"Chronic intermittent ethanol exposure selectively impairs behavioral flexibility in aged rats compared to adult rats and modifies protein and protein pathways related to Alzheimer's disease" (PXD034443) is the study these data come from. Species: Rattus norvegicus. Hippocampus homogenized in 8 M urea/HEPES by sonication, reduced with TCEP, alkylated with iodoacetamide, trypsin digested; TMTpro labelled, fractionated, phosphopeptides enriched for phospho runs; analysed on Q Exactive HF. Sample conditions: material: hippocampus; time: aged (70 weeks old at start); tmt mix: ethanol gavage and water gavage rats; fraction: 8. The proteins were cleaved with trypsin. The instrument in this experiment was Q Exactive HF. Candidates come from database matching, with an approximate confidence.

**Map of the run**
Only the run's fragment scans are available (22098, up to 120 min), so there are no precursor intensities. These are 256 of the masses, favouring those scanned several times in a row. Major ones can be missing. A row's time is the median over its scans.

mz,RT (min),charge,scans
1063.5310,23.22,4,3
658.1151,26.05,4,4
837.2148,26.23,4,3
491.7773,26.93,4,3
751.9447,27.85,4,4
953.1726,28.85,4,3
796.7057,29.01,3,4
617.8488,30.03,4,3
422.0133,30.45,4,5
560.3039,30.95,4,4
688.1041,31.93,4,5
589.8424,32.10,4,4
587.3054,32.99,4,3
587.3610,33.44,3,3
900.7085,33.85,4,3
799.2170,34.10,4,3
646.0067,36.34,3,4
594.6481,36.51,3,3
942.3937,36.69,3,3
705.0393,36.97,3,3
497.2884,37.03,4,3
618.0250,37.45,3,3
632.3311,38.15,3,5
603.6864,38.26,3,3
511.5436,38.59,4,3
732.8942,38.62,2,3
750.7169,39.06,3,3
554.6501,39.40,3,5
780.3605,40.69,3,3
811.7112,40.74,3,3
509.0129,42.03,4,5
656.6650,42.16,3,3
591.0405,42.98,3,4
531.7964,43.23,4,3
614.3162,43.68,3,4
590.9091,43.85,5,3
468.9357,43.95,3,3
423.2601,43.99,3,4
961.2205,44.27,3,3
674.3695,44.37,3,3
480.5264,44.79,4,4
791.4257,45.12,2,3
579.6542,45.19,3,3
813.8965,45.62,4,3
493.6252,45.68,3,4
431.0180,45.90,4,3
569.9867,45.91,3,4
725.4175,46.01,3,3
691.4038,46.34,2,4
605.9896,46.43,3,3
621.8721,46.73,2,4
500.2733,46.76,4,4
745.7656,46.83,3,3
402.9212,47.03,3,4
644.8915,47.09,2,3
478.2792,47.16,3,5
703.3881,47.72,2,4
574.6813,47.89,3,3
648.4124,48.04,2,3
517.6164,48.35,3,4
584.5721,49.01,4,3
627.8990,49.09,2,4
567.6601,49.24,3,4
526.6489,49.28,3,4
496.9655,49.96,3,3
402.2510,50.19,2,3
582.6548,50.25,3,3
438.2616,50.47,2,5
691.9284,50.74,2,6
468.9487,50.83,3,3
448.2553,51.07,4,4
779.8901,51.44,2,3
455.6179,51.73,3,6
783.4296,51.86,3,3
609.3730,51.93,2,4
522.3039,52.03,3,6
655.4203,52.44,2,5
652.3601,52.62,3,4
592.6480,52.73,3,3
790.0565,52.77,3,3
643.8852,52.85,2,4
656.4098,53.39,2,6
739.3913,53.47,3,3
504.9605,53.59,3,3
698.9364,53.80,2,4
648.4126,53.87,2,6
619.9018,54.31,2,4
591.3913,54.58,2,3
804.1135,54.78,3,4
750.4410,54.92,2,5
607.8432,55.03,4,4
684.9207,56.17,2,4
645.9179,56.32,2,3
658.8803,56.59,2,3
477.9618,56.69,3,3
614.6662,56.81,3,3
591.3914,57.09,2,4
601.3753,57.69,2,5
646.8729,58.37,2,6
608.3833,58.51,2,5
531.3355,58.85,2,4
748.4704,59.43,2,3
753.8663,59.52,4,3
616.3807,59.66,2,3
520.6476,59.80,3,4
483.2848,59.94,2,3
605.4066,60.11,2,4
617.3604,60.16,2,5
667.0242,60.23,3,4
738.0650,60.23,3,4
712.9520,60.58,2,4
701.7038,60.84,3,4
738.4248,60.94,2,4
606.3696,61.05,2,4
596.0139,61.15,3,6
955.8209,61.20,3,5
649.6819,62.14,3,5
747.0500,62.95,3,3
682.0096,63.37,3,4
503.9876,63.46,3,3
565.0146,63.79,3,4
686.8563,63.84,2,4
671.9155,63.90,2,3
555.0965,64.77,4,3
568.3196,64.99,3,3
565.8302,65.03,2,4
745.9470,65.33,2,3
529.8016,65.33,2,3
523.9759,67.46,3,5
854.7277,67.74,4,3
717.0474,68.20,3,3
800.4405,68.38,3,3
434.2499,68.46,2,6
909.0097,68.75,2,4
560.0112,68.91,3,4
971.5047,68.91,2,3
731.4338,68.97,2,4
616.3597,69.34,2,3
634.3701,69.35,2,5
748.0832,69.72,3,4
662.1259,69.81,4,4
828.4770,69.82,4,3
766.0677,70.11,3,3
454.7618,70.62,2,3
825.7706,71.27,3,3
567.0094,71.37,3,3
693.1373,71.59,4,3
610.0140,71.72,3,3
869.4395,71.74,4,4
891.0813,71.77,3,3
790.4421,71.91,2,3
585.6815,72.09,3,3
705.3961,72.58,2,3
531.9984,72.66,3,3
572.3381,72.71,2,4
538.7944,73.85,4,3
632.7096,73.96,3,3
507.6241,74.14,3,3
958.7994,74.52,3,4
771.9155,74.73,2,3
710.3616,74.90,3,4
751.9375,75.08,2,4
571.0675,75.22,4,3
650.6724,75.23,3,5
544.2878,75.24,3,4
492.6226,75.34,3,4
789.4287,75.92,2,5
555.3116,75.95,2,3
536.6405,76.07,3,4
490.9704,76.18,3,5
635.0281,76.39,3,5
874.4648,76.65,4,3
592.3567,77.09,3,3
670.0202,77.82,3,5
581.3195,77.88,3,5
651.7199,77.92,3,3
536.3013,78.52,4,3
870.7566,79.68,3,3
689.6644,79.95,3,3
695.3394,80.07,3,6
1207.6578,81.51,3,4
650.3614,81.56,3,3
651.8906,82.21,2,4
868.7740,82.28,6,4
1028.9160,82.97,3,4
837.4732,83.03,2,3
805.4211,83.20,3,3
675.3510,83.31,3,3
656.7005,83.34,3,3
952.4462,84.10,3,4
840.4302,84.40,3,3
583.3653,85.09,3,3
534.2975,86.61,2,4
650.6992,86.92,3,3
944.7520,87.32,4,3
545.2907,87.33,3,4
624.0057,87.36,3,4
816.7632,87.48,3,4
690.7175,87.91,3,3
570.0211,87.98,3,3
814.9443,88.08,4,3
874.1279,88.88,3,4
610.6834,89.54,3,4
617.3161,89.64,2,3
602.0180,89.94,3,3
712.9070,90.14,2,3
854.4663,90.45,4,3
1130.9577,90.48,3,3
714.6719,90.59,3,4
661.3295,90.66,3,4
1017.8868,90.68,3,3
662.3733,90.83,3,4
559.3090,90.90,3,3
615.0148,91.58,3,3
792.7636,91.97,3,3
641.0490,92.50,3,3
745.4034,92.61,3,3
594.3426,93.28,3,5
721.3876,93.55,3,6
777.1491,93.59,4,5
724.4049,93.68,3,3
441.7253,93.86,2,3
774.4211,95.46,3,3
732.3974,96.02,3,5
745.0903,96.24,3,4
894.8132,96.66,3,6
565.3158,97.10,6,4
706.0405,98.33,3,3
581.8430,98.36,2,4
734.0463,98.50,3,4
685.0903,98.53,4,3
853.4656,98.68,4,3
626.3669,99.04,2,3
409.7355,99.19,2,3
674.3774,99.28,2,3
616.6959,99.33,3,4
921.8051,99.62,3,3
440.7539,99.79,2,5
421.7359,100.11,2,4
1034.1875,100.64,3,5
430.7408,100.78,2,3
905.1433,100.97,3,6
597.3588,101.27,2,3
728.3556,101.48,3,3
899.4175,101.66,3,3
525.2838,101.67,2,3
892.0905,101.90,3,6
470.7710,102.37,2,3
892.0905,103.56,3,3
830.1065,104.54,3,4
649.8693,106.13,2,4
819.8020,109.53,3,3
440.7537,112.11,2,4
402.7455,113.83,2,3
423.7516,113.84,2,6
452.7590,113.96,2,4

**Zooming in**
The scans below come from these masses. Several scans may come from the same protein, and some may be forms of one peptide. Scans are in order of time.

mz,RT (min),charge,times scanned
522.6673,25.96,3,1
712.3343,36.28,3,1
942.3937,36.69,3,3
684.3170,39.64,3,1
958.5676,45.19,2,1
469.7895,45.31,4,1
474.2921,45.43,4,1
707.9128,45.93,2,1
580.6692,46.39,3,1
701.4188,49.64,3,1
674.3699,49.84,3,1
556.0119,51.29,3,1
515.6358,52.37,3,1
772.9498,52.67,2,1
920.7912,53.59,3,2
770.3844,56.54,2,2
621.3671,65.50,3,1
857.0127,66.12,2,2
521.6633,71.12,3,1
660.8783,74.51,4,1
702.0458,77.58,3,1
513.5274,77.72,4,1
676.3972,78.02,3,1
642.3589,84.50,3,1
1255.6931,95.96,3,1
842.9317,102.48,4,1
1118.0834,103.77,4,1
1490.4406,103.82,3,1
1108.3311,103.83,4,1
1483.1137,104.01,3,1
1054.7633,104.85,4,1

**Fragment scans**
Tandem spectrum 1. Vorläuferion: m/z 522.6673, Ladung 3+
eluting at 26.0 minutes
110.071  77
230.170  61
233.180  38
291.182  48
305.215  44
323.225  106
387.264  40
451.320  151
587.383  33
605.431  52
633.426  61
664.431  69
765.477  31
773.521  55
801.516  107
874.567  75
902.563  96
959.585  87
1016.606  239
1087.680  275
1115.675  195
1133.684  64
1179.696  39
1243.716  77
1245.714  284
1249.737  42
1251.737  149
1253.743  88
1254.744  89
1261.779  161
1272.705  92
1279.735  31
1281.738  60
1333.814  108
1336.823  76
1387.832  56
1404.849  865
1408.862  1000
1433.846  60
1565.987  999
Possible sequences:
1) [TMTpro]-AAVALAGTGVK[TMTpro] - 75%
2) [TMTpro]-AAVALATGGVK[TMTpro] - 15%
What each peak is for the leading candidate:
305.215  intact tag
451.320  y1
765.477  y5
773.521  a6
801.516  b6
959.585  b8
1016.606  b9
1087.680  a10
1115.675  b10
1565.987  precursor

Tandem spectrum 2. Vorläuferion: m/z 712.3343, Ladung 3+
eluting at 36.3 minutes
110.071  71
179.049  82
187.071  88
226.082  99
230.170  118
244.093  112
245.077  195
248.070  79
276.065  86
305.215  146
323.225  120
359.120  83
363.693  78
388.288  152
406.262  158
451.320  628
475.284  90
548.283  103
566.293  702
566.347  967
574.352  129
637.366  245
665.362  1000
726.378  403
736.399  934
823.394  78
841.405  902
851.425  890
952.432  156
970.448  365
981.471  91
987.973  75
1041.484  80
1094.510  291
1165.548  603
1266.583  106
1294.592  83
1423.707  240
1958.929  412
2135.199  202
Possible sequences:
1) [TMTpro]-TC[Carbamidomethyl]VADENAEN[Deamidated]C[Carbamidomethyl]DK[TMTpro] - 99%
What each peak is:
187.071  int. AD
226.082  int. EN-H2O
244.093  int. EN
245.077  int. DE
248.070  int. N[Deamidated]C[Carbamidomethyl]-CO
276.065  int. N[Deamidated]C[Carbamidomethyl]
305.215  intact tag
359.120  int. DEN
363.693  y3++
406.262  b1
451.320  y1
548.283  b2-H2O
566.293  b2
566.347  y2
637.366  a3
665.362  b3
726.378  y3
736.399  b4
823.394  y4-H2O
841.405  y4
851.425  b5
952.432  y5-H2O
970.448  y5
1041.484  y6
1094.510  b7
1165.548  b8
1294.592  b9

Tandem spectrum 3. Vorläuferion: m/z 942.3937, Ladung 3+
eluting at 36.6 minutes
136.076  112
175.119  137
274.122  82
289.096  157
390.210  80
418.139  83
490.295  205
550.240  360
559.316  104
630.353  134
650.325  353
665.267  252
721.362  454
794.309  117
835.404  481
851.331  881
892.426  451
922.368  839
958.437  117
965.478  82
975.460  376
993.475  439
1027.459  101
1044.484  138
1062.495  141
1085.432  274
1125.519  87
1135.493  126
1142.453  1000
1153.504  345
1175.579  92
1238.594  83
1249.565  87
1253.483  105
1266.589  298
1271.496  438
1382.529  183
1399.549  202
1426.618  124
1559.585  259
Possible sequences:
1) [TMTpro]-GQC[Carbamidomethyl]ANGTC[Carbamidomethyl]LC[Carbamidomethyl]QEGYAGEDC[Carbamidomethyl]SQR - 99%
What each peak is:
136.076  immonium Y
175.119  y1
274.122  int. C[Carbamidomethyl]L
289.096  int. QC[Carbamidomethyl]
390.210  y3
418.139  int. C[Carbamidomethyl]QE
490.295  b2
550.240  y4
650.325  b3
665.267  y5
721.362  b4
794.309  y6
835.404  b5
851.331  y7
892.426  b6
922.368  y8
965.478  a7
975.460  b7-H2O
993.475  b7
1085.432  y9
1135.493  b8-H2O
1142.453  y10
1153.504  b8
1238.594  a9
1249.565  b9-NH3
1253.483  y11-H2O
1266.589  b9
1271.496  y11
1382.529  y12-NH3
1399.549  y12
1426.618  b10
1559.585  y13

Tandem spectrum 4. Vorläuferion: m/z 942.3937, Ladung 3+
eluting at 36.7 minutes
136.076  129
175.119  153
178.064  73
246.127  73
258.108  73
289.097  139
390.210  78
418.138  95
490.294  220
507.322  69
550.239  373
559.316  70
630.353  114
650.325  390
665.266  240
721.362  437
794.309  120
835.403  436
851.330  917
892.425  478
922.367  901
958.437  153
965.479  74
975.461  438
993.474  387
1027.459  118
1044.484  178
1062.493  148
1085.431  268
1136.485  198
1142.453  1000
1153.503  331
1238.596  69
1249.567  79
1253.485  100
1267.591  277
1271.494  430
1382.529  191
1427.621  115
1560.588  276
The same precursor as scan 3 and at about the same time. The peaks in common include that scan's y4, y5, y6, y7, y8, y9, y10 and y11.
Possible sequences:
1) [TMTpro]-GQC[Carbamidomethyl]ANGTC[Carbamidomethyl]LC[Carbamidomethyl]QEGYAGEDC[Carbamidomethyl]SQR - 99%
What each peak is:
136.076  immonium Y
175.119  y1
258.108  int. QE
289.097  int. QC[Carbamidomethyl]
390.210  y3
418.138  int. C[Carbamidomethyl]QE
490.294  b2
550.239  y4
650.325  b3
665.266  y5
721.362  b4
794.309  y6
835.403  b5
851.330  y7
892.425  b6
922.367  y8
965.479  a7
975.461  b7-H2O
993.474  b7
1085.431  y9
1136.485  b8-NH3
1142.453  y10
1153.503  b8
1249.567  b9-NH3
1253.485  y11-H2O
1271.494  y11
1382.529  y12-NH3

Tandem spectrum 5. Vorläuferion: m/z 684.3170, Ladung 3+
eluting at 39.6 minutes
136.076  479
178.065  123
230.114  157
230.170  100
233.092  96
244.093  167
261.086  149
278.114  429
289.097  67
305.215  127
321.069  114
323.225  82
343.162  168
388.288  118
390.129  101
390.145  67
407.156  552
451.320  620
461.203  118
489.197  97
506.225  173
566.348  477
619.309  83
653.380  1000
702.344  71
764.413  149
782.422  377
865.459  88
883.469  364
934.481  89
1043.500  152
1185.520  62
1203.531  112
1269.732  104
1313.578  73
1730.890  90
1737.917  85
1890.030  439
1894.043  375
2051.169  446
Possible sequences:
1) YNEVLTQC[Carbamidomethyl]C[Carbamidomethyl]TESDK[TMTpro] - 99%
What each peak is:
136.076  immonium Y
230.114  int. TQ
244.093  int. NE
261.086  b2-NH3
278.114  b2
289.097  int. QC[Carbamidomethyl]
305.215  intact tag
321.069  int. C[Carbamidomethyl]C[Carbamidomethyl]
343.162  int. NEV
390.129  b3-NH3
390.145  int. TQC[Carbamidomethyl]
407.156  b3
451.320  y1
489.197  b4-NH3
506.225  b4
566.348  y2
619.309  b5
653.380  y3
702.344  b6-H2O
764.413  y4-H2O
782.422  y4
865.459  y5-H2O
883.469  y5
1043.500  y6
1185.520  y7-H2O
1203.531  y7
1313.578  y8-H2O

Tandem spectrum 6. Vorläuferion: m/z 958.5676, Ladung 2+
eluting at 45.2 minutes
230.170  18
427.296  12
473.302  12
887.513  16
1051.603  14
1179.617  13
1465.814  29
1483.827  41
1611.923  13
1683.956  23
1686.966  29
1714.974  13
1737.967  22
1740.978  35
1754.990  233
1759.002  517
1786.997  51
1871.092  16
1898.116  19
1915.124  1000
Possible sequences:
1) [TMTpro]-K[TMTpro]YEATLEK[TMTpro] + a sodium ion in place of a proton (+21.982 Da) (site open) - 40%
2) none of these - 60%
What each peak is:
887.513  y5
1179.617  y7
1465.814  b7

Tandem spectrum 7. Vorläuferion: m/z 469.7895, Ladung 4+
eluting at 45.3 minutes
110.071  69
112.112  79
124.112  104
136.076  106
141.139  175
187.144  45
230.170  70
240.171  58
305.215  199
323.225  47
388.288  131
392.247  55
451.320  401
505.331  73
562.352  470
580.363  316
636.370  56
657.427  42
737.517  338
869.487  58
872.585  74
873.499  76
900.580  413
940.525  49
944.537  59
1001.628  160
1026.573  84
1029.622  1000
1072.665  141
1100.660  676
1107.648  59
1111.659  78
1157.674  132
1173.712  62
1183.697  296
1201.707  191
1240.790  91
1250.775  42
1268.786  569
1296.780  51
Possible sequences:
1) [TMTpro]-K[TMTpro]YEAT[Dehydrated]LEK[TMTpro] - 45%
2) [TMTpro]-K[TMTpro]YEATLE[Dehydrated]K[TMTpro] - 35%
3) none of these - 20%
What each peak is for the leading candidate:
136.076  immonium Y
305.215  intact tag
451.320  y1
562.352  y2-H2O
580.363  y2
737.517  b1
872.585  a2
900.580  b2
1001.628  a3
1029.622  b3
1072.665  a4
1100.660  b4
1183.697  b5
1268.786  a6
1296.780  b6

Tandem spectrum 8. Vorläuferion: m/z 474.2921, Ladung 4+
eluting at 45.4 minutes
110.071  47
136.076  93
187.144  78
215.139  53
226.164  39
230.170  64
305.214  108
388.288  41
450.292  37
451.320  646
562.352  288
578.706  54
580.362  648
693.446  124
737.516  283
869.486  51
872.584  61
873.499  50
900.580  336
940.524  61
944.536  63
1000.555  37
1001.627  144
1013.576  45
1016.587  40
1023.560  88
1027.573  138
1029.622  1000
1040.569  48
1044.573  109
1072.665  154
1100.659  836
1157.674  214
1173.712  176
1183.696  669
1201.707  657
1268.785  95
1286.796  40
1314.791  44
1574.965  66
Possible sequences:
1) [TMTpro]-K[TMTpro]YEATLEK[TMTpro] - 99%
What each peak is:
136.076  immonium Y
187.144  int. TL-CO
215.139  int. TL
226.164  y1++
305.214  intact tag
451.320  y1
562.352  y2-H2O
580.362  y2
693.446  y3
737.516  b1
872.584  a2
900.580  b2
1001.627  a3
1029.622  b3
1072.665  a4
1100.659  b4
1173.712  a5
1183.696  b5-H2O
1201.707  b5
1286.796  a6
1314.791  b6

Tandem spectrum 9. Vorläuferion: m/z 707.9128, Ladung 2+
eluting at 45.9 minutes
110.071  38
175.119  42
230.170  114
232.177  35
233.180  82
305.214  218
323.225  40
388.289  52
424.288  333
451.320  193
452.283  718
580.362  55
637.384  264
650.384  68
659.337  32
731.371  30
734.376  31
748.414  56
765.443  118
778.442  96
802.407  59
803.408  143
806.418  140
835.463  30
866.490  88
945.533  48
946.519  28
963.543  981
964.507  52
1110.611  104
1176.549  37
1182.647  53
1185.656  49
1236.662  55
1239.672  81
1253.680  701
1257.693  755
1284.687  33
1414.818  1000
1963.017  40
Possible sequences:
1) [TMTpro]-FPTQGEK[TMTpro] - 99%
What each peak is:
305.214  intact tag
424.288  a1
451.320  y1
452.283  b1
580.362  y2
637.384  y3
650.384  b3
748.414  y4-NH3
765.443  y4
778.442  b4
835.463  b5
866.490  y5
945.533  y6-H2O
946.519  y6-NH3
963.543  y6
964.507  b6
1414.818  precursor

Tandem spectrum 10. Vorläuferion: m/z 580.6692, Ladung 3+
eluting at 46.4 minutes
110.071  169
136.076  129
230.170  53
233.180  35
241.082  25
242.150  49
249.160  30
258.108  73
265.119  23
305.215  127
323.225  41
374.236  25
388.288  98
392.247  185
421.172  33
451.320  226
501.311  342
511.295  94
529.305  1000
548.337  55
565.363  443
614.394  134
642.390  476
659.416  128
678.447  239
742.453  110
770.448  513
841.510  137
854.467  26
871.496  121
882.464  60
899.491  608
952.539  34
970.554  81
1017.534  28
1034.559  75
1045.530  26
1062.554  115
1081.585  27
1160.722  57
Possible sequences:
1) [TMTpro]-SHLQEYLNK[TMTpro] - 99%
What each peak is:
110.071  immonium H
136.076  immonium Y
242.150  int. LQ
258.108  int. QE
305.215  intact tag
392.247  b1
421.172  int. QEY
451.320  y1
501.311  a2
511.295  b2-H2O
529.305  b2
548.337  y2-NH3
565.363  y2
614.394  a3
642.390  b3
678.447  y3
742.453  a4
770.448  b4
841.510  y4
871.496  a5
882.464  b5-NH3
899.491  b5
952.539  y5-H2O
970.554  y5
1034.559  a6
1045.530  b6-NH3
1062.554  b6
1081.585  y6-NH3

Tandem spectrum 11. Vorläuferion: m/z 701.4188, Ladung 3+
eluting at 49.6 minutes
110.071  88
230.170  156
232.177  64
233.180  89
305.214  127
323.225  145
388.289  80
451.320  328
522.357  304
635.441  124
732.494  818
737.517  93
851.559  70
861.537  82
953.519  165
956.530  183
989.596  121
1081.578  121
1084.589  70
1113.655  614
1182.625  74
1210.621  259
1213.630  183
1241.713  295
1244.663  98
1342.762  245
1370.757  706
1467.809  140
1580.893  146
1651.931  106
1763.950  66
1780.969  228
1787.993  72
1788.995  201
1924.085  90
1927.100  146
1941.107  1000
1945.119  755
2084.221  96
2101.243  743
Possible sequences:
1) [TMTpro]-K[TMTpro]NFDQEPLAK[TMTpro] - 99%
What each peak is:
305.214  intact tag
451.320  y1
522.357  y2
635.441  y3
732.494  y4
737.517  b1
851.559  b2
861.537  y5
989.596  y6
1113.655  b4
1241.713  b5
1342.762  a6
1370.757  b6
1467.809  b7
1580.893  b8
1651.931  b9

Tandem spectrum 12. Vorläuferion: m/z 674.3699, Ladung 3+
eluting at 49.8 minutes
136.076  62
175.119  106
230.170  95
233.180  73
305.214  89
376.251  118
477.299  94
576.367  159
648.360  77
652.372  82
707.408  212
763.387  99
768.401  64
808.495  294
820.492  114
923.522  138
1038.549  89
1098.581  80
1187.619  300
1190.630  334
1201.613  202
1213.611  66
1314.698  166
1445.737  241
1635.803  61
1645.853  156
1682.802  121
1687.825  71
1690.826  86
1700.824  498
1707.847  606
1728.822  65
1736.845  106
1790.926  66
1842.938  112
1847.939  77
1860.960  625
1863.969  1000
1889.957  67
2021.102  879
Possible sequences:
1) [TMTpro]-ATVMLYDDSNK[TMTpro]R - 99%
What each peak is:
136.076  immonium Y
175.119  y1
305.214  intact tag
376.251  b1
477.299  b2
576.367  b3
707.408  b4
808.495  y4
820.492  b5
923.522  y5
1038.549  y6
1098.581  b7
1201.613  y7
1213.611  b8
1314.698  y8
1445.737  y9
1645.853  y11
2021.102  precursor

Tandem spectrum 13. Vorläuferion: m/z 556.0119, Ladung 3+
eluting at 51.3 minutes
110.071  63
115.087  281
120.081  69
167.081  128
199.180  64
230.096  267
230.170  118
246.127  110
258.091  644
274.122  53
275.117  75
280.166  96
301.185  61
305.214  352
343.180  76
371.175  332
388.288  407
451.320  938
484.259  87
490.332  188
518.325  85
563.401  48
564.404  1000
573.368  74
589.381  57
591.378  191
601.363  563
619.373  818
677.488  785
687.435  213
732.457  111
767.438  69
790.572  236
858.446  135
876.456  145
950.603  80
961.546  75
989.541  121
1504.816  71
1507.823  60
Possible sequences:
1) [TMTpro]-LC[Carbamidomethyl]SPNLLIK[TMTpro] - 98%
What each peak is:
305.214  intact tag
451.320  y1
564.404  y2
677.488  y3
790.572  y4
858.446  b5-H2O
876.456  b5
961.546  a6
989.541  b6

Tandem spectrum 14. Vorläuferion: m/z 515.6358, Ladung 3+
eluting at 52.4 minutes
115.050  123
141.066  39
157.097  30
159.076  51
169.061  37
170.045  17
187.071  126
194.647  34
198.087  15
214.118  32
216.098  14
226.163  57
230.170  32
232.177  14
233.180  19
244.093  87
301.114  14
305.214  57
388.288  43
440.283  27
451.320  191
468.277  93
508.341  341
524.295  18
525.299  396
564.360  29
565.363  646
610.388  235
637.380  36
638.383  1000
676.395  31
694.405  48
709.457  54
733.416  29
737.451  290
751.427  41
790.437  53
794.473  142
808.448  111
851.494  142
Possible sequences:
1) [TMTpro]-YGLVGGEGGK[TMTpro] - 99%
What each peak is:
115.050  int. GG
157.097  int. VG
159.076  int. GE-CO
169.061  int. GE-H2O
187.071  int. GE
214.118  int. VGG
226.163  y1++
244.093  int. GGE
301.114  int. GGEG
305.214  intact tag
440.283  a1
451.320  y1
468.277  b1
508.341  y2
525.299  b2
565.363  y3
610.388  a3
638.383  b3
676.395  y4-H2O
694.405  y4
709.457  a4
733.416  y5-H2O
737.451  b4
751.427  y5
790.437  y6-H2O
794.473  b5
808.448  y6
851.494  b6

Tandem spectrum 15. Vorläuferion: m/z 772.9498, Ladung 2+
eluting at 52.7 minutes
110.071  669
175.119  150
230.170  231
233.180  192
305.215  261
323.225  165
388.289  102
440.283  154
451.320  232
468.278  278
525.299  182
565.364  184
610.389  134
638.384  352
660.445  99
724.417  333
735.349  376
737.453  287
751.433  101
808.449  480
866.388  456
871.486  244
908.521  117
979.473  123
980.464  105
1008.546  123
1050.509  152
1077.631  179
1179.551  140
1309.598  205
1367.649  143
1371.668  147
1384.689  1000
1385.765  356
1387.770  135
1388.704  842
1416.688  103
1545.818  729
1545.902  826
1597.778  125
The same neutral mass as scan 14, in a different charge state and at about the same time. The peaks in common include that scan's b1, b2, b3, b4, y1, y3, y5 and y6.
Possible sequences:
1) [TMTpro]-YGLVGGEGGK[TMTpro] - 99%
What each peak is:
305.215  intact tag
440.283  a1
451.320  y1
468.278  b1
525.299  b2
565.364  y3
610.389  a3
638.384  b3
737.453  b4
751.433  y5
808.449  y6
1077.631  y9

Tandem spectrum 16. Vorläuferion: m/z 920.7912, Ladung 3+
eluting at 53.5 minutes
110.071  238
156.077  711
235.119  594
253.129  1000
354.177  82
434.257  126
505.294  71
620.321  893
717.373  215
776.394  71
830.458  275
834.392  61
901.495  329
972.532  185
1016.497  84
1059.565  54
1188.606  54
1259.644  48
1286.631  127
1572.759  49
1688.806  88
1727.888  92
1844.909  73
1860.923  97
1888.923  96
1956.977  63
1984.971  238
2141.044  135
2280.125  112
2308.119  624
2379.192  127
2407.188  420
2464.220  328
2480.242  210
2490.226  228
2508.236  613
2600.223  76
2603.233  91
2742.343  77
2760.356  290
Possible sequences:
1) [TMTpro]-EADPLAASEASQPRPC[Carbamidomethyl]PPEVTPH - 99%
What each peak is:
110.071  immonium H
156.077  y1
235.119  y2-H2O
253.129  y2
354.177  y3
434.257  b1
505.294  b2
620.321  b3
717.373  b4
776.394  y7
830.458  b5
901.495  b6
972.532  b7
1059.565  b8
1188.606  b9
1259.644  b10
1286.631  y11
1572.759  y14
1727.888  b14
1956.977  a16
1984.971  b16
2141.044  y20
2280.125  a19
2308.119  b19
2379.192  a20
2407.188  b20
2480.242  a21
2490.226  b21-H2O
2508.236  b21
2760.356  precursor

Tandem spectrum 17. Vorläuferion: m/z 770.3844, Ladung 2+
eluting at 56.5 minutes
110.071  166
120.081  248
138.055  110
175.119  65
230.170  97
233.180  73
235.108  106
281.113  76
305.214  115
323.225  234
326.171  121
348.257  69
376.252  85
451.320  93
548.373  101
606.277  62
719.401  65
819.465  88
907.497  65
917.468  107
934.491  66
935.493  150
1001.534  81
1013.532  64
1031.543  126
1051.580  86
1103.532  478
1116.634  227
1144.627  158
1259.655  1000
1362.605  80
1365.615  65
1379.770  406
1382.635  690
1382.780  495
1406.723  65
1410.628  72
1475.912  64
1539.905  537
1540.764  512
Possible sequences:
1) [TMTpro]-REEGASPLDFD - 99%
What each peak is:
120.081  immonium F
281.113  y2
305.214  intact tag
326.171  int. PLD
606.277  y5
719.401  b3
917.468  b6-NH3
934.491  b6
1013.532  b7-H2O
1031.543  b7
1116.634  a8
1144.627  b8
1259.655  b9
1406.723  b10

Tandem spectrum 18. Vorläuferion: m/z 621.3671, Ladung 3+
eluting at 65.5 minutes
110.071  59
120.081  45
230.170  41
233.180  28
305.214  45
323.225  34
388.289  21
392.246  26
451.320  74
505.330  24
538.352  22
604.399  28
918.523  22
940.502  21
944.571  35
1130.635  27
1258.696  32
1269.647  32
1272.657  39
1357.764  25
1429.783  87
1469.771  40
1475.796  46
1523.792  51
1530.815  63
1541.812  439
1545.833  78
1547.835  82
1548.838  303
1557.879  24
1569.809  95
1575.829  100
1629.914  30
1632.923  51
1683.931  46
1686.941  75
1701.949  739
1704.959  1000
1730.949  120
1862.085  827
Possible sequences:
1) [TMTpro]-SLVQGELVTASK[TMTpro] and a sodium ion in place of a proton (+21.982 Da), position not fixed by the fragments - 40%
2) none of these - 60%
What each peak is:
305.214  intact tag
392.246  b1
451.320  y1
505.330  b2
538.352  y2
604.399  b3
940.502  b6
1130.635  y8
1258.696  y9
1357.764  y10
1862.085  precursor

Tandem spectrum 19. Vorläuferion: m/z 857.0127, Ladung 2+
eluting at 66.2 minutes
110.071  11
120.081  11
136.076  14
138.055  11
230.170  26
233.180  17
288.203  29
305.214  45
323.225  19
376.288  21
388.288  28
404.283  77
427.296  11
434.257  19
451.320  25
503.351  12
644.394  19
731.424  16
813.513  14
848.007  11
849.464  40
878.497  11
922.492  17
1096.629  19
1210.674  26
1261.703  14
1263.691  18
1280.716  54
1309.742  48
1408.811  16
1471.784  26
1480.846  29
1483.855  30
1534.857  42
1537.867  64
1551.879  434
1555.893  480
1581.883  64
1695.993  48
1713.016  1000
Possible sequences:
1) [TMTpro]-VVNGPEILNK[TMTpro] and a sodium ion in place of a proton (+21.982 Da), position not fixed by the fragments - 40%
2) none of these - 60%
What each peak is:
305.214  intact tag
376.288  a1
404.283  b1
451.320  y1
503.351  b2
848.007  precursor-H2O++
922.492  b6
1096.629  y7
1210.674  y8
1309.742  y9
1713.016  precursor

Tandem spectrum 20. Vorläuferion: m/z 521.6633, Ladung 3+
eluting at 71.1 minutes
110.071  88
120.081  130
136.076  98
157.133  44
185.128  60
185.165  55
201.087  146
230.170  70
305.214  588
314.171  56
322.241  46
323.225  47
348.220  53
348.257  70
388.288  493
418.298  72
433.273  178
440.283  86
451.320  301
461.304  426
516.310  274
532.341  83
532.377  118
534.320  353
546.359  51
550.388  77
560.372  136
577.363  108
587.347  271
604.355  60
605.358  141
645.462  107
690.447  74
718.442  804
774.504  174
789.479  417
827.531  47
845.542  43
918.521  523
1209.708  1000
Possible sequences: not identified

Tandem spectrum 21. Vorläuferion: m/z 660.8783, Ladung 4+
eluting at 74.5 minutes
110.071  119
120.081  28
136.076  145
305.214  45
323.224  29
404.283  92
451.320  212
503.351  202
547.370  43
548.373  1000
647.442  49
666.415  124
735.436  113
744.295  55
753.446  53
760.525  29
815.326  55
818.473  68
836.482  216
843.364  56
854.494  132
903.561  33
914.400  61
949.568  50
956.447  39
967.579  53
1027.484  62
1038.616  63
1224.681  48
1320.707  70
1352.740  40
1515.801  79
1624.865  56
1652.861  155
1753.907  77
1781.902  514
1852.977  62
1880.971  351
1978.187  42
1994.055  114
Possible sequences:
1) [TMTpro]-VVYSTLAGEQYHEVLVPK[TMTpro] - 99%
What each peak is:
110.071  immonium H
136.076  immonium Y
305.214  intact tag
404.283  b1
451.320  y1
503.351  b2
548.373  y2
647.442  y3
666.415  b3
735.436  b4-H2O
753.446  b4
760.525  y4
836.482  b5-H2O
854.494  b5
949.568  b6-H2O
967.579  b6
1038.616  b7
1224.681  b9
1352.740  b10
1515.801  b11
1624.865  a12
1652.861  b12
1753.907  a13
1781.902  b13
1852.977  a14
1880.971  b14
1994.055  b15

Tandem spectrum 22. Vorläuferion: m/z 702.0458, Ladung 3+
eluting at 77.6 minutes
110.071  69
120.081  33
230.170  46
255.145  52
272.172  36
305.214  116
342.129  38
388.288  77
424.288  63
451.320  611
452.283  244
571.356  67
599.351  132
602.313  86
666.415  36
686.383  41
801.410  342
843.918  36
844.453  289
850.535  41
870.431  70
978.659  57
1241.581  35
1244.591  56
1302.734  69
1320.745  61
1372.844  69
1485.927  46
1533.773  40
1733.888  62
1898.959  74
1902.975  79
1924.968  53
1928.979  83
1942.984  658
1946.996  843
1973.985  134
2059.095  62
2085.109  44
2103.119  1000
Possible sequences:
1) [TMTpro]-ITFTPSSGISSEVTVPR with a sodium ion in place of a proton (+21.982 Da); the site is not settled - 40%
2) none of these - 60%
What each peak is:
120.081  immonium F
255.145  y2-NH3
272.172  y2
305.214  intact tag
571.356  y5
666.415  b3
843.918  y16++
1533.773  b12
1733.888  b14

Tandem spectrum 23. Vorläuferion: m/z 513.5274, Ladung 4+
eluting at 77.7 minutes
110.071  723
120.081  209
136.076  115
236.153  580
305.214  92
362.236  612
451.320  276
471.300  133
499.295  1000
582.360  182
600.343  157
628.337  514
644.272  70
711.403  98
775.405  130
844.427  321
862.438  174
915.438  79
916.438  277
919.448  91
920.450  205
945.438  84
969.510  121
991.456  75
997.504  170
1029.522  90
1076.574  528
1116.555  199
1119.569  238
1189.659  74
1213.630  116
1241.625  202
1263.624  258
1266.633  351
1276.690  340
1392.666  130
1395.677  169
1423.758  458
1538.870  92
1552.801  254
Possible sequences: no peptide assigned

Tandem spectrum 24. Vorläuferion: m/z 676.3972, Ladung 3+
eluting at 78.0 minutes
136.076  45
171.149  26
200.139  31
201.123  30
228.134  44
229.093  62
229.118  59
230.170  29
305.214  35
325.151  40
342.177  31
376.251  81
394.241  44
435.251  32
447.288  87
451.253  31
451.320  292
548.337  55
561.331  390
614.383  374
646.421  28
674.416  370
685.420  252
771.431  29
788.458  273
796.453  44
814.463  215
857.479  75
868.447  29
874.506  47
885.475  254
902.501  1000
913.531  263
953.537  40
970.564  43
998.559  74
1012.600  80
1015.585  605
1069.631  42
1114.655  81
Possible sequences:
1) [TMTpro]-AANLNNLVVEAYK[TMTpro] - 99%
What each peak is:
136.076  immonium Y
200.139  int. NL-CO
201.123  int. VE-CO
228.134  int. NL
229.093  int. NN
229.118  int. VE
305.214  intact tag
342.177  int. NLN
376.251  b1
447.288  b2
451.320  y1
561.331  b3
614.383  y2
646.421  a4
674.416  b4
685.420  y3
771.431  b5-NH3
788.458  b5
796.453  y4-H2O
814.463  y4
874.506  a6
885.475  b6-NH3
902.501  b6
913.531  y5
998.559  b7-NH3
1012.600  y6
1015.585  b7
1114.655  b8

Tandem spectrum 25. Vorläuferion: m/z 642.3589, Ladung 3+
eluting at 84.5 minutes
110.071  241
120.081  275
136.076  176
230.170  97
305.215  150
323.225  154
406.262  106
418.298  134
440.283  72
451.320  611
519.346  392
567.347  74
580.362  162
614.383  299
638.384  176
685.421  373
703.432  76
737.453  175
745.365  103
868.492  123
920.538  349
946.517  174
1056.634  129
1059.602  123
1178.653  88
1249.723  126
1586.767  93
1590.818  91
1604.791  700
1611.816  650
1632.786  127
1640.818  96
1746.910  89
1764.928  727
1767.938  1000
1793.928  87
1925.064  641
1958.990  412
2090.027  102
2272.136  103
Possible sequences: unassigned

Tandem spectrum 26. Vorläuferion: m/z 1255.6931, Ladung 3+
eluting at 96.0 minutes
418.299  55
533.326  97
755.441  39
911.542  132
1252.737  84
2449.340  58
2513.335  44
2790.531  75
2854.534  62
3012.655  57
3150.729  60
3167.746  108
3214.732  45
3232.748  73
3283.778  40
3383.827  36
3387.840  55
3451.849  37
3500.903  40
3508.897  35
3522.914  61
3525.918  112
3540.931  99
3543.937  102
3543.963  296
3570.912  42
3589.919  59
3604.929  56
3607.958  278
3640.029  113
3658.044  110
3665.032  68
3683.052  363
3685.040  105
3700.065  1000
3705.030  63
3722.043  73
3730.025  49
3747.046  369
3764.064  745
Possible sequences:
1) [TMTpro]-IDGVEQLNNILVIGM[Oxidation]TNRPDLIDEALLRPGR - 60%
2) none of these - 40%
What each peak is:
418.299  b1
533.326  b2
911.542  y8
1252.737  y11
2449.340  b20-CH4SO
2513.335  b20
2790.531  b23-CH4SO
2854.534  b23
3012.655  y27-CH4SO
3214.732  y29-H2O
3232.748  y29
3283.778  y30-CH4SO

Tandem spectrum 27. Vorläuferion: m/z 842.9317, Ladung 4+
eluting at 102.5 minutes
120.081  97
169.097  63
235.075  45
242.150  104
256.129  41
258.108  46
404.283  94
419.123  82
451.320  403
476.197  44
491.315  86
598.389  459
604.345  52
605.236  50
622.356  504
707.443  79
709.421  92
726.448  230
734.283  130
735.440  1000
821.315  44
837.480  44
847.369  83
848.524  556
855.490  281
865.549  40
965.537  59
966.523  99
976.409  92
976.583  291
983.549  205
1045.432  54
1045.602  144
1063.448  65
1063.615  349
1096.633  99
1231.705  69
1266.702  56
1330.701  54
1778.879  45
Possible sequences:
1) [TMTpro]-VSMILQSPAFC[Carbamidomethyl]EELESM[Oxidation]IQEQFK[TMTpro] - 99%
What each peak is:
120.081  immonium F
169.097  int. PA
235.075  int. SM[Oxidation]
242.150  int. LQ
256.129  int. SPA
258.108  int. QE
404.283  b1
419.123  int. C[Carbamidomethyl]EE
451.320  y1
476.197  int. PAFC[Carbamidomethyl]
491.315  b2
598.389  y2
604.345  b3-H2O
605.236  int. PAFC[Carbamidomethyl]E
622.356  b3
707.443  a4
709.421  y3-NH3
726.448  y3
734.283  int. PAFC[Carbamidomethyl]EE
735.440  b4
837.480  y4-H2O
848.524  b5
855.490  y4
965.537  y5-H2O
966.523  y5-NH3
976.583  b6
983.549  y5
1045.602  b7-H2O
1063.615  b7
1096.633  y6
1231.705  b9
1266.702  y8-CH4SO
1330.701  y8
1778.879  b13-H2O

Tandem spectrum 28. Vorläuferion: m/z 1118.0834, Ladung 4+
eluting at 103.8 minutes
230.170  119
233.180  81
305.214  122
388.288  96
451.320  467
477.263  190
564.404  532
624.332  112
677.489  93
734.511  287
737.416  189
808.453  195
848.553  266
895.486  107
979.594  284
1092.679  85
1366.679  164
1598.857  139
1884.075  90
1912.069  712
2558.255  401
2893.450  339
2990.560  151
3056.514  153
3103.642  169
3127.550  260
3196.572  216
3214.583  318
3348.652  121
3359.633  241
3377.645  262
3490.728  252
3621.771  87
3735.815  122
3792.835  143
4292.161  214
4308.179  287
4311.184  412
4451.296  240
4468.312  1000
Possible sequences:
1) [TMTpro]-GDFLASLENDIK[TMTpro]PAFGTNQEDYASYIMNGIIK[TMTpro] with a sodium ion in place of a proton (+21.982 Da); the site is not settled - 90%
What each peak is:
305.214  intact tag
451.320  y1
477.263  b2
564.404  y2
624.332  b3
677.489  y3
734.511  y4
737.416  b4
808.453  b5
848.553  y5
895.486  b6
979.594  y6
1092.679  y7
1366.679  b10
1884.075  a12
1912.069  b12
2558.255  y20
2893.450  b21
2990.560  y21
3056.514  b22
3103.642  y22
3127.550  b23
3196.572  b24-H2O
3214.583  b24
3359.633  b25-H2O
3377.645  b25
3490.728  b26
3621.771  b27
3735.815  b28
3792.835  b29

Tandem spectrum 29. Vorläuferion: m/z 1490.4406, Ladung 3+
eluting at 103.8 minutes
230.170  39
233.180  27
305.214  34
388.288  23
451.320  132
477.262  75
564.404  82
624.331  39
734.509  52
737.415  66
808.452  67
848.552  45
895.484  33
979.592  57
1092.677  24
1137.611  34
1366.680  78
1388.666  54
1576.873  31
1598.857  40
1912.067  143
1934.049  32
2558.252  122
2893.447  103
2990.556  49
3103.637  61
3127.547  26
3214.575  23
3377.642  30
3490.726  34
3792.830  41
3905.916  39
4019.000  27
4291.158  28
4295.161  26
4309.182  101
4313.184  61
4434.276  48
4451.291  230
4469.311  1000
The same neutral mass as scan 28, at another charge and at about the same time. Recurring here: that scan's y2, y4, y5, y6, y7, y20, y21 and y22.
Possible sequences:
1) [TMTpro]-GDFLASLENDIK[TMTpro]PAFGTNQEDYASYIMNGIIK[TMTpro] and a sodium ion in place of a proton (+21.982 Da), position not fixed by the fragments - 90%
What each peak is:
305.214  intact tag
451.320  y1
477.262  b2
564.404  y2
624.331  b3
734.509  y4
737.415  b4
808.452  b5
848.552  y5
895.484  b6
979.592  y6
1092.677  y7
1137.611  b8
1366.680  b10
1576.873  y11
1912.067  b12
2558.252  y20
2893.447  b21
2990.556  y21
3103.637  y22
3127.547  b23
3214.575  b24
3377.642  b25
3490.726  b26
3792.830  b29
3905.916  b30
4019.000  b31
4469.311  precursor

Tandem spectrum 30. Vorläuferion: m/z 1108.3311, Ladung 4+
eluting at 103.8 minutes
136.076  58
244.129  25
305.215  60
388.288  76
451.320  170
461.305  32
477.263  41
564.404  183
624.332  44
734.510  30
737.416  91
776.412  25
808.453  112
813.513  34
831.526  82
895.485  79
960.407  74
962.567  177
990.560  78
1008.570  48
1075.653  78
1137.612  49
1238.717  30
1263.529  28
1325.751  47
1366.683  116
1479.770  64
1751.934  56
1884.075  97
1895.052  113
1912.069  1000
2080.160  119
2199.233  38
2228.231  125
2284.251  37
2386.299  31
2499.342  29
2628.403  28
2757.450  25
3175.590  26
Against scan 29, this peptide measures about 39.00 Da lighter. Shared peaks include that scan's b5, b6, b8, b10, b12, y1, y2 and y4.
Possible sequences:
1) [TMTpro]-GDFLASLENDIK[TMTpro]PAFGTNQEDYASYIMN[Ammonia-loss]GIIK[TMTpro] - 75%
2) none of these - 25%
What each peak is:
136.076  immonium Y
305.215  intact tag
451.320  y1
477.263  b2
564.404  y2
624.332  b3
734.510  y4
737.416  b4
808.453  b5
831.526  y5
895.485  b6
962.567  y6
990.560  b7-H2O
1008.570  b7
1075.653  y7
1137.612  b8
1238.717  y8
1325.751  y9
1366.683  b10
1479.770  b11
1884.075  a12
1895.052  b12-NH3
1912.069  b12
2080.160  b14
2284.251  b16
2499.342  b18
3175.590  b24-NH3

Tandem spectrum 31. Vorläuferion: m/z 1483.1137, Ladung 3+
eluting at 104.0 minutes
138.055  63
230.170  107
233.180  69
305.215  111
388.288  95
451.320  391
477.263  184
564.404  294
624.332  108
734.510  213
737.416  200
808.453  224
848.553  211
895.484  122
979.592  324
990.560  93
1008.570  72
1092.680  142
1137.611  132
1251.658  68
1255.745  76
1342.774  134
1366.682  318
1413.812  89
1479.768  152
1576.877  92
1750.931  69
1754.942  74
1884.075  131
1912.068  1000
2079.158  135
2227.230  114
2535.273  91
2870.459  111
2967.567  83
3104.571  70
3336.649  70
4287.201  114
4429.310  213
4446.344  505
Relative to scan 29, the neutral mass is about 21.98 Da lighter. Shared peaks include scan 29's b12, y1, y2, y4, y5, y6, y7 and y11.
Possible sequences:
1) [TMTpro]-GDFLASLENDIK[TMTpro]PAFGTNQEDYASYIMNGIIK[TMTpro] - 99%
What each peak is:
305.215  intact tag
451.320  y1
477.263  b2
564.404  y2
624.332  b3
734.510  y4
737.416  b4
808.453  b5
848.553  y5
895.484  b6
979.592  y6
990.560  b7-H2O
1008.570  b7
1092.680  y7
1137.611  b8
1251.658  b9
1255.745  y8
1342.774  y9
1366.682  b10
1413.812  y10
1479.768  b11
1576.877  y11
1884.075  a12
1912.068  b12
2227.230  b15

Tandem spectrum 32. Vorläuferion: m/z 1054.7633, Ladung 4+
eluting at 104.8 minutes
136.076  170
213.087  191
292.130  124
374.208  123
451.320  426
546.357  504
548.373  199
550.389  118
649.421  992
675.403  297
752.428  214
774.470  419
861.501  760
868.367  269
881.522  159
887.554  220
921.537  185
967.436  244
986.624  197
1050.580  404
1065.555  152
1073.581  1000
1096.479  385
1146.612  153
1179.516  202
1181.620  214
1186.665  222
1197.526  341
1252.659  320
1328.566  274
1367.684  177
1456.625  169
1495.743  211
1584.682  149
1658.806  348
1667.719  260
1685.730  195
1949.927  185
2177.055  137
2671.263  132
Possible sequences:
1) [TMTpro]-EM[Oxidation]DGDVETMQQTIEDLEVASDPLYLPDPDPTK[TMTpro] - 90%
What each peak is:
136.076  immonium Y
213.087  int. DP
374.208  int. PLY
451.320  y1
649.421  y3
861.501  y5
868.367  b5
967.436  b6
1073.581  y7
1096.479  b7
1179.516  b8-H2O
1186.665  y8
1197.526  b8
1328.566  b9
1456.625  b10
1584.682  b11
1667.719  b12-H2O
1685.730  b12
Likely co-fragmented peptide: [TMTpro]-LDQLFEMADQYQYQVVLVEPK[TMTpro]/3 at m/z 1055.56, with y2 548.373, b4 774.470, b5 921.537, b6 1050.580, b7 1181.620, b8 1252.659, b9 1367.684, b10 1495.743, b11 1658.806, b13 1949.927, b15 2177.055

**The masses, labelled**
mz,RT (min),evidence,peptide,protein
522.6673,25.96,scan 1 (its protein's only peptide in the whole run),[TMTpro]-AAVALAGTGVK[TMTpro] (uncertain),"RCG53610 (A6J9N9), if the peptide is right (rests on one peptide)"
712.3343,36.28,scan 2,[TMTpro]-TC[Carbamidomethyl]VADENAEN[Deamidated]C[Carbamidomethyl]DK[TMTpro],Alb
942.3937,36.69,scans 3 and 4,[TMTpro]-GQC[Carbamidomethyl]ANGTC[Carbamidomethyl]LC[Carbamidomethyl]QEGYAGEDC[Carbamidomethyl]SQR,Tnr
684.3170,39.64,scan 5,YNEVLTQC[Carbamidomethyl]C[Carbamidomethyl]TESDK[TMTpro],Alb
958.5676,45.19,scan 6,"[TMTpro]-K[TMTpro]YEATLEK[TMTpro] and a sodium ion in place of a proton (+21.982 Da), position not fixed by the fragments (only a guess)","Alb, if the peptide is right"
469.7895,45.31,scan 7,[TMTpro]-K[TMTpro]YEAT[Dehydrated]LEK[TMTpro] (only a guess),"Alb, if the peptide is right"
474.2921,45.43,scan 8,[TMTpro]-K[TMTpro]YEATLEK[TMTpro],Alb
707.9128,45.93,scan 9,[TMTpro]-FPTQGEK[TMTpro],Pi4ka
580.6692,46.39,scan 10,[TMTpro]-SHLQEYLNK[TMTpro],Pi4ka
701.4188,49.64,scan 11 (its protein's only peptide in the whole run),[TMTpro]-K[TMTpro]NFDQEPLAK[TMTpro],Unc5b (rests on one peptide)
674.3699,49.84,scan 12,[TMTpro]-ATVMLYDDSNK[TMTpro]R,Vasp
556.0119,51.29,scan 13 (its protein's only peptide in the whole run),[TMTpro]-LC[Carbamidomethyl]SPNLLIK[TMTpro],RCG25620 (A6I247) (rests on one peptide)
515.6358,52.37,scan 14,[TMTpro]-YGLVGGEGGK[TMTpro],Tnr
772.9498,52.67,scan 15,[TMTpro]-YGLVGGEGGK[TMTpro],Tnr
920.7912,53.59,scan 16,[TMTpro]-EADPLAASEASQPRPC[Carbamidomethyl]PPEVTPH,Pi4ka
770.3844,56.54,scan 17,[TMTpro]-REEGASPLDFD,Nsf
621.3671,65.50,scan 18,"[TMTpro]-SLVQGELVTASK[TMTpro] plus a sodium ion in place of a proton (+21.982 Da), site not determined (only a guess)","Add1, if the peptide is right"
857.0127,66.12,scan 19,[TMTpro]-VVNGPEILNK[TMTpro] with a sodium ion in place of a proton (+21.982 Da) (unlocalised) (only a guess),"Nsf, if the peptide is right"
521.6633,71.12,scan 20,unknown,-
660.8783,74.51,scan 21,[TMTpro]-VVYSTLAGEQYHEVLVPK[TMTpro],Tnr
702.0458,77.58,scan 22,"[TMTpro]-ITFTPSSGISSEVTVPR plus a sodium ion in place of a proton (+21.982 Da), site not determined (only a guess)","Tnr, if the peptide is right"
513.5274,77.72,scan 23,unknown,-
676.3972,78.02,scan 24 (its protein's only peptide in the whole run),[TMTpro]-AANLNNLVVEAYK[TMTpro],Itgb8 (rests on one peptide)
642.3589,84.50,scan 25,unknown,-
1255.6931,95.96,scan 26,[TMTpro]-IDGVEQLNNILVIGM[Oxidation]TNRPDLIDEALLRPGR (uncertain),"Nsf, if the peptide is right"
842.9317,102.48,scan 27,[TMTpro]-VSMILQSPAFC[Carbamidomethyl]EELESM[Oxidation]IQEQFK[TMTpro],Add1
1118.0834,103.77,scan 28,"[TMTpro]-GDFLASLENDIK[TMTpro]PAFGTNQEDYASYIMNGIIK[TMTpro] plus a sodium ion in place of a proton (+21.982 Da), site not determined",Nsf
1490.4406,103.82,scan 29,"[TMTpro]-GDFLASLENDIK[TMTpro]PAFGTNQEDYASYIMNGIIK[TMTpro] plus a sodium ion in place of a proton (+21.982 Da), site not determined",Nsf
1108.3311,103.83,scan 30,[TMTpro]-GDFLASLENDIK[TMTpro]PAFGTNQEDYASYIMN[Ammonia-loss]GIIK[TMTpro] (uncertain),"Nsf, if the peptide is right"
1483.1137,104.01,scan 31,[TMTpro]-GDFLASLENDIK[TMTpro]PAFGTNQEDYASYIMNGIIK[TMTpro],Nsf
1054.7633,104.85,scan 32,[TMTpro]-EM[Oxidation]DGDVETMQQTIEDLEVASDPLYLPDPDPTK[TMTpro],Appl1

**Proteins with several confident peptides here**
- Scans 2, 5 and 8: 3 peptides of Albumin (Alb, P02770). These scans cover residues 76-88, 185-198 and 376-383 of its 608 residues. Scans 6 and 7 may belong here too.
- Scans 3, 4, 14, 15 and 21: 3 peptides of Tenascin-R (Tnr, Q05546). These scans cover residues 274-295, 537-546 and 625-642 of its 1356 residues. Scan 22 may belong here too.
- Scans 9, 10 and 16: 3 peptides of Phosphatidylinositol 4-kinase alpha (Pi4ka, O08662). These scans cover residues 1072-1080, 1267-1289 and 1386-1392 of its 2096 residues.
- Scans 17, 28, 29 and 31: 2 peptides of Vesicle-fusing ATPase (Nsf, Q9QUL6). These scans cover residues 478-509 and 734-744 of its 744 residues. Scans 19, 26 and 30 may belong here too.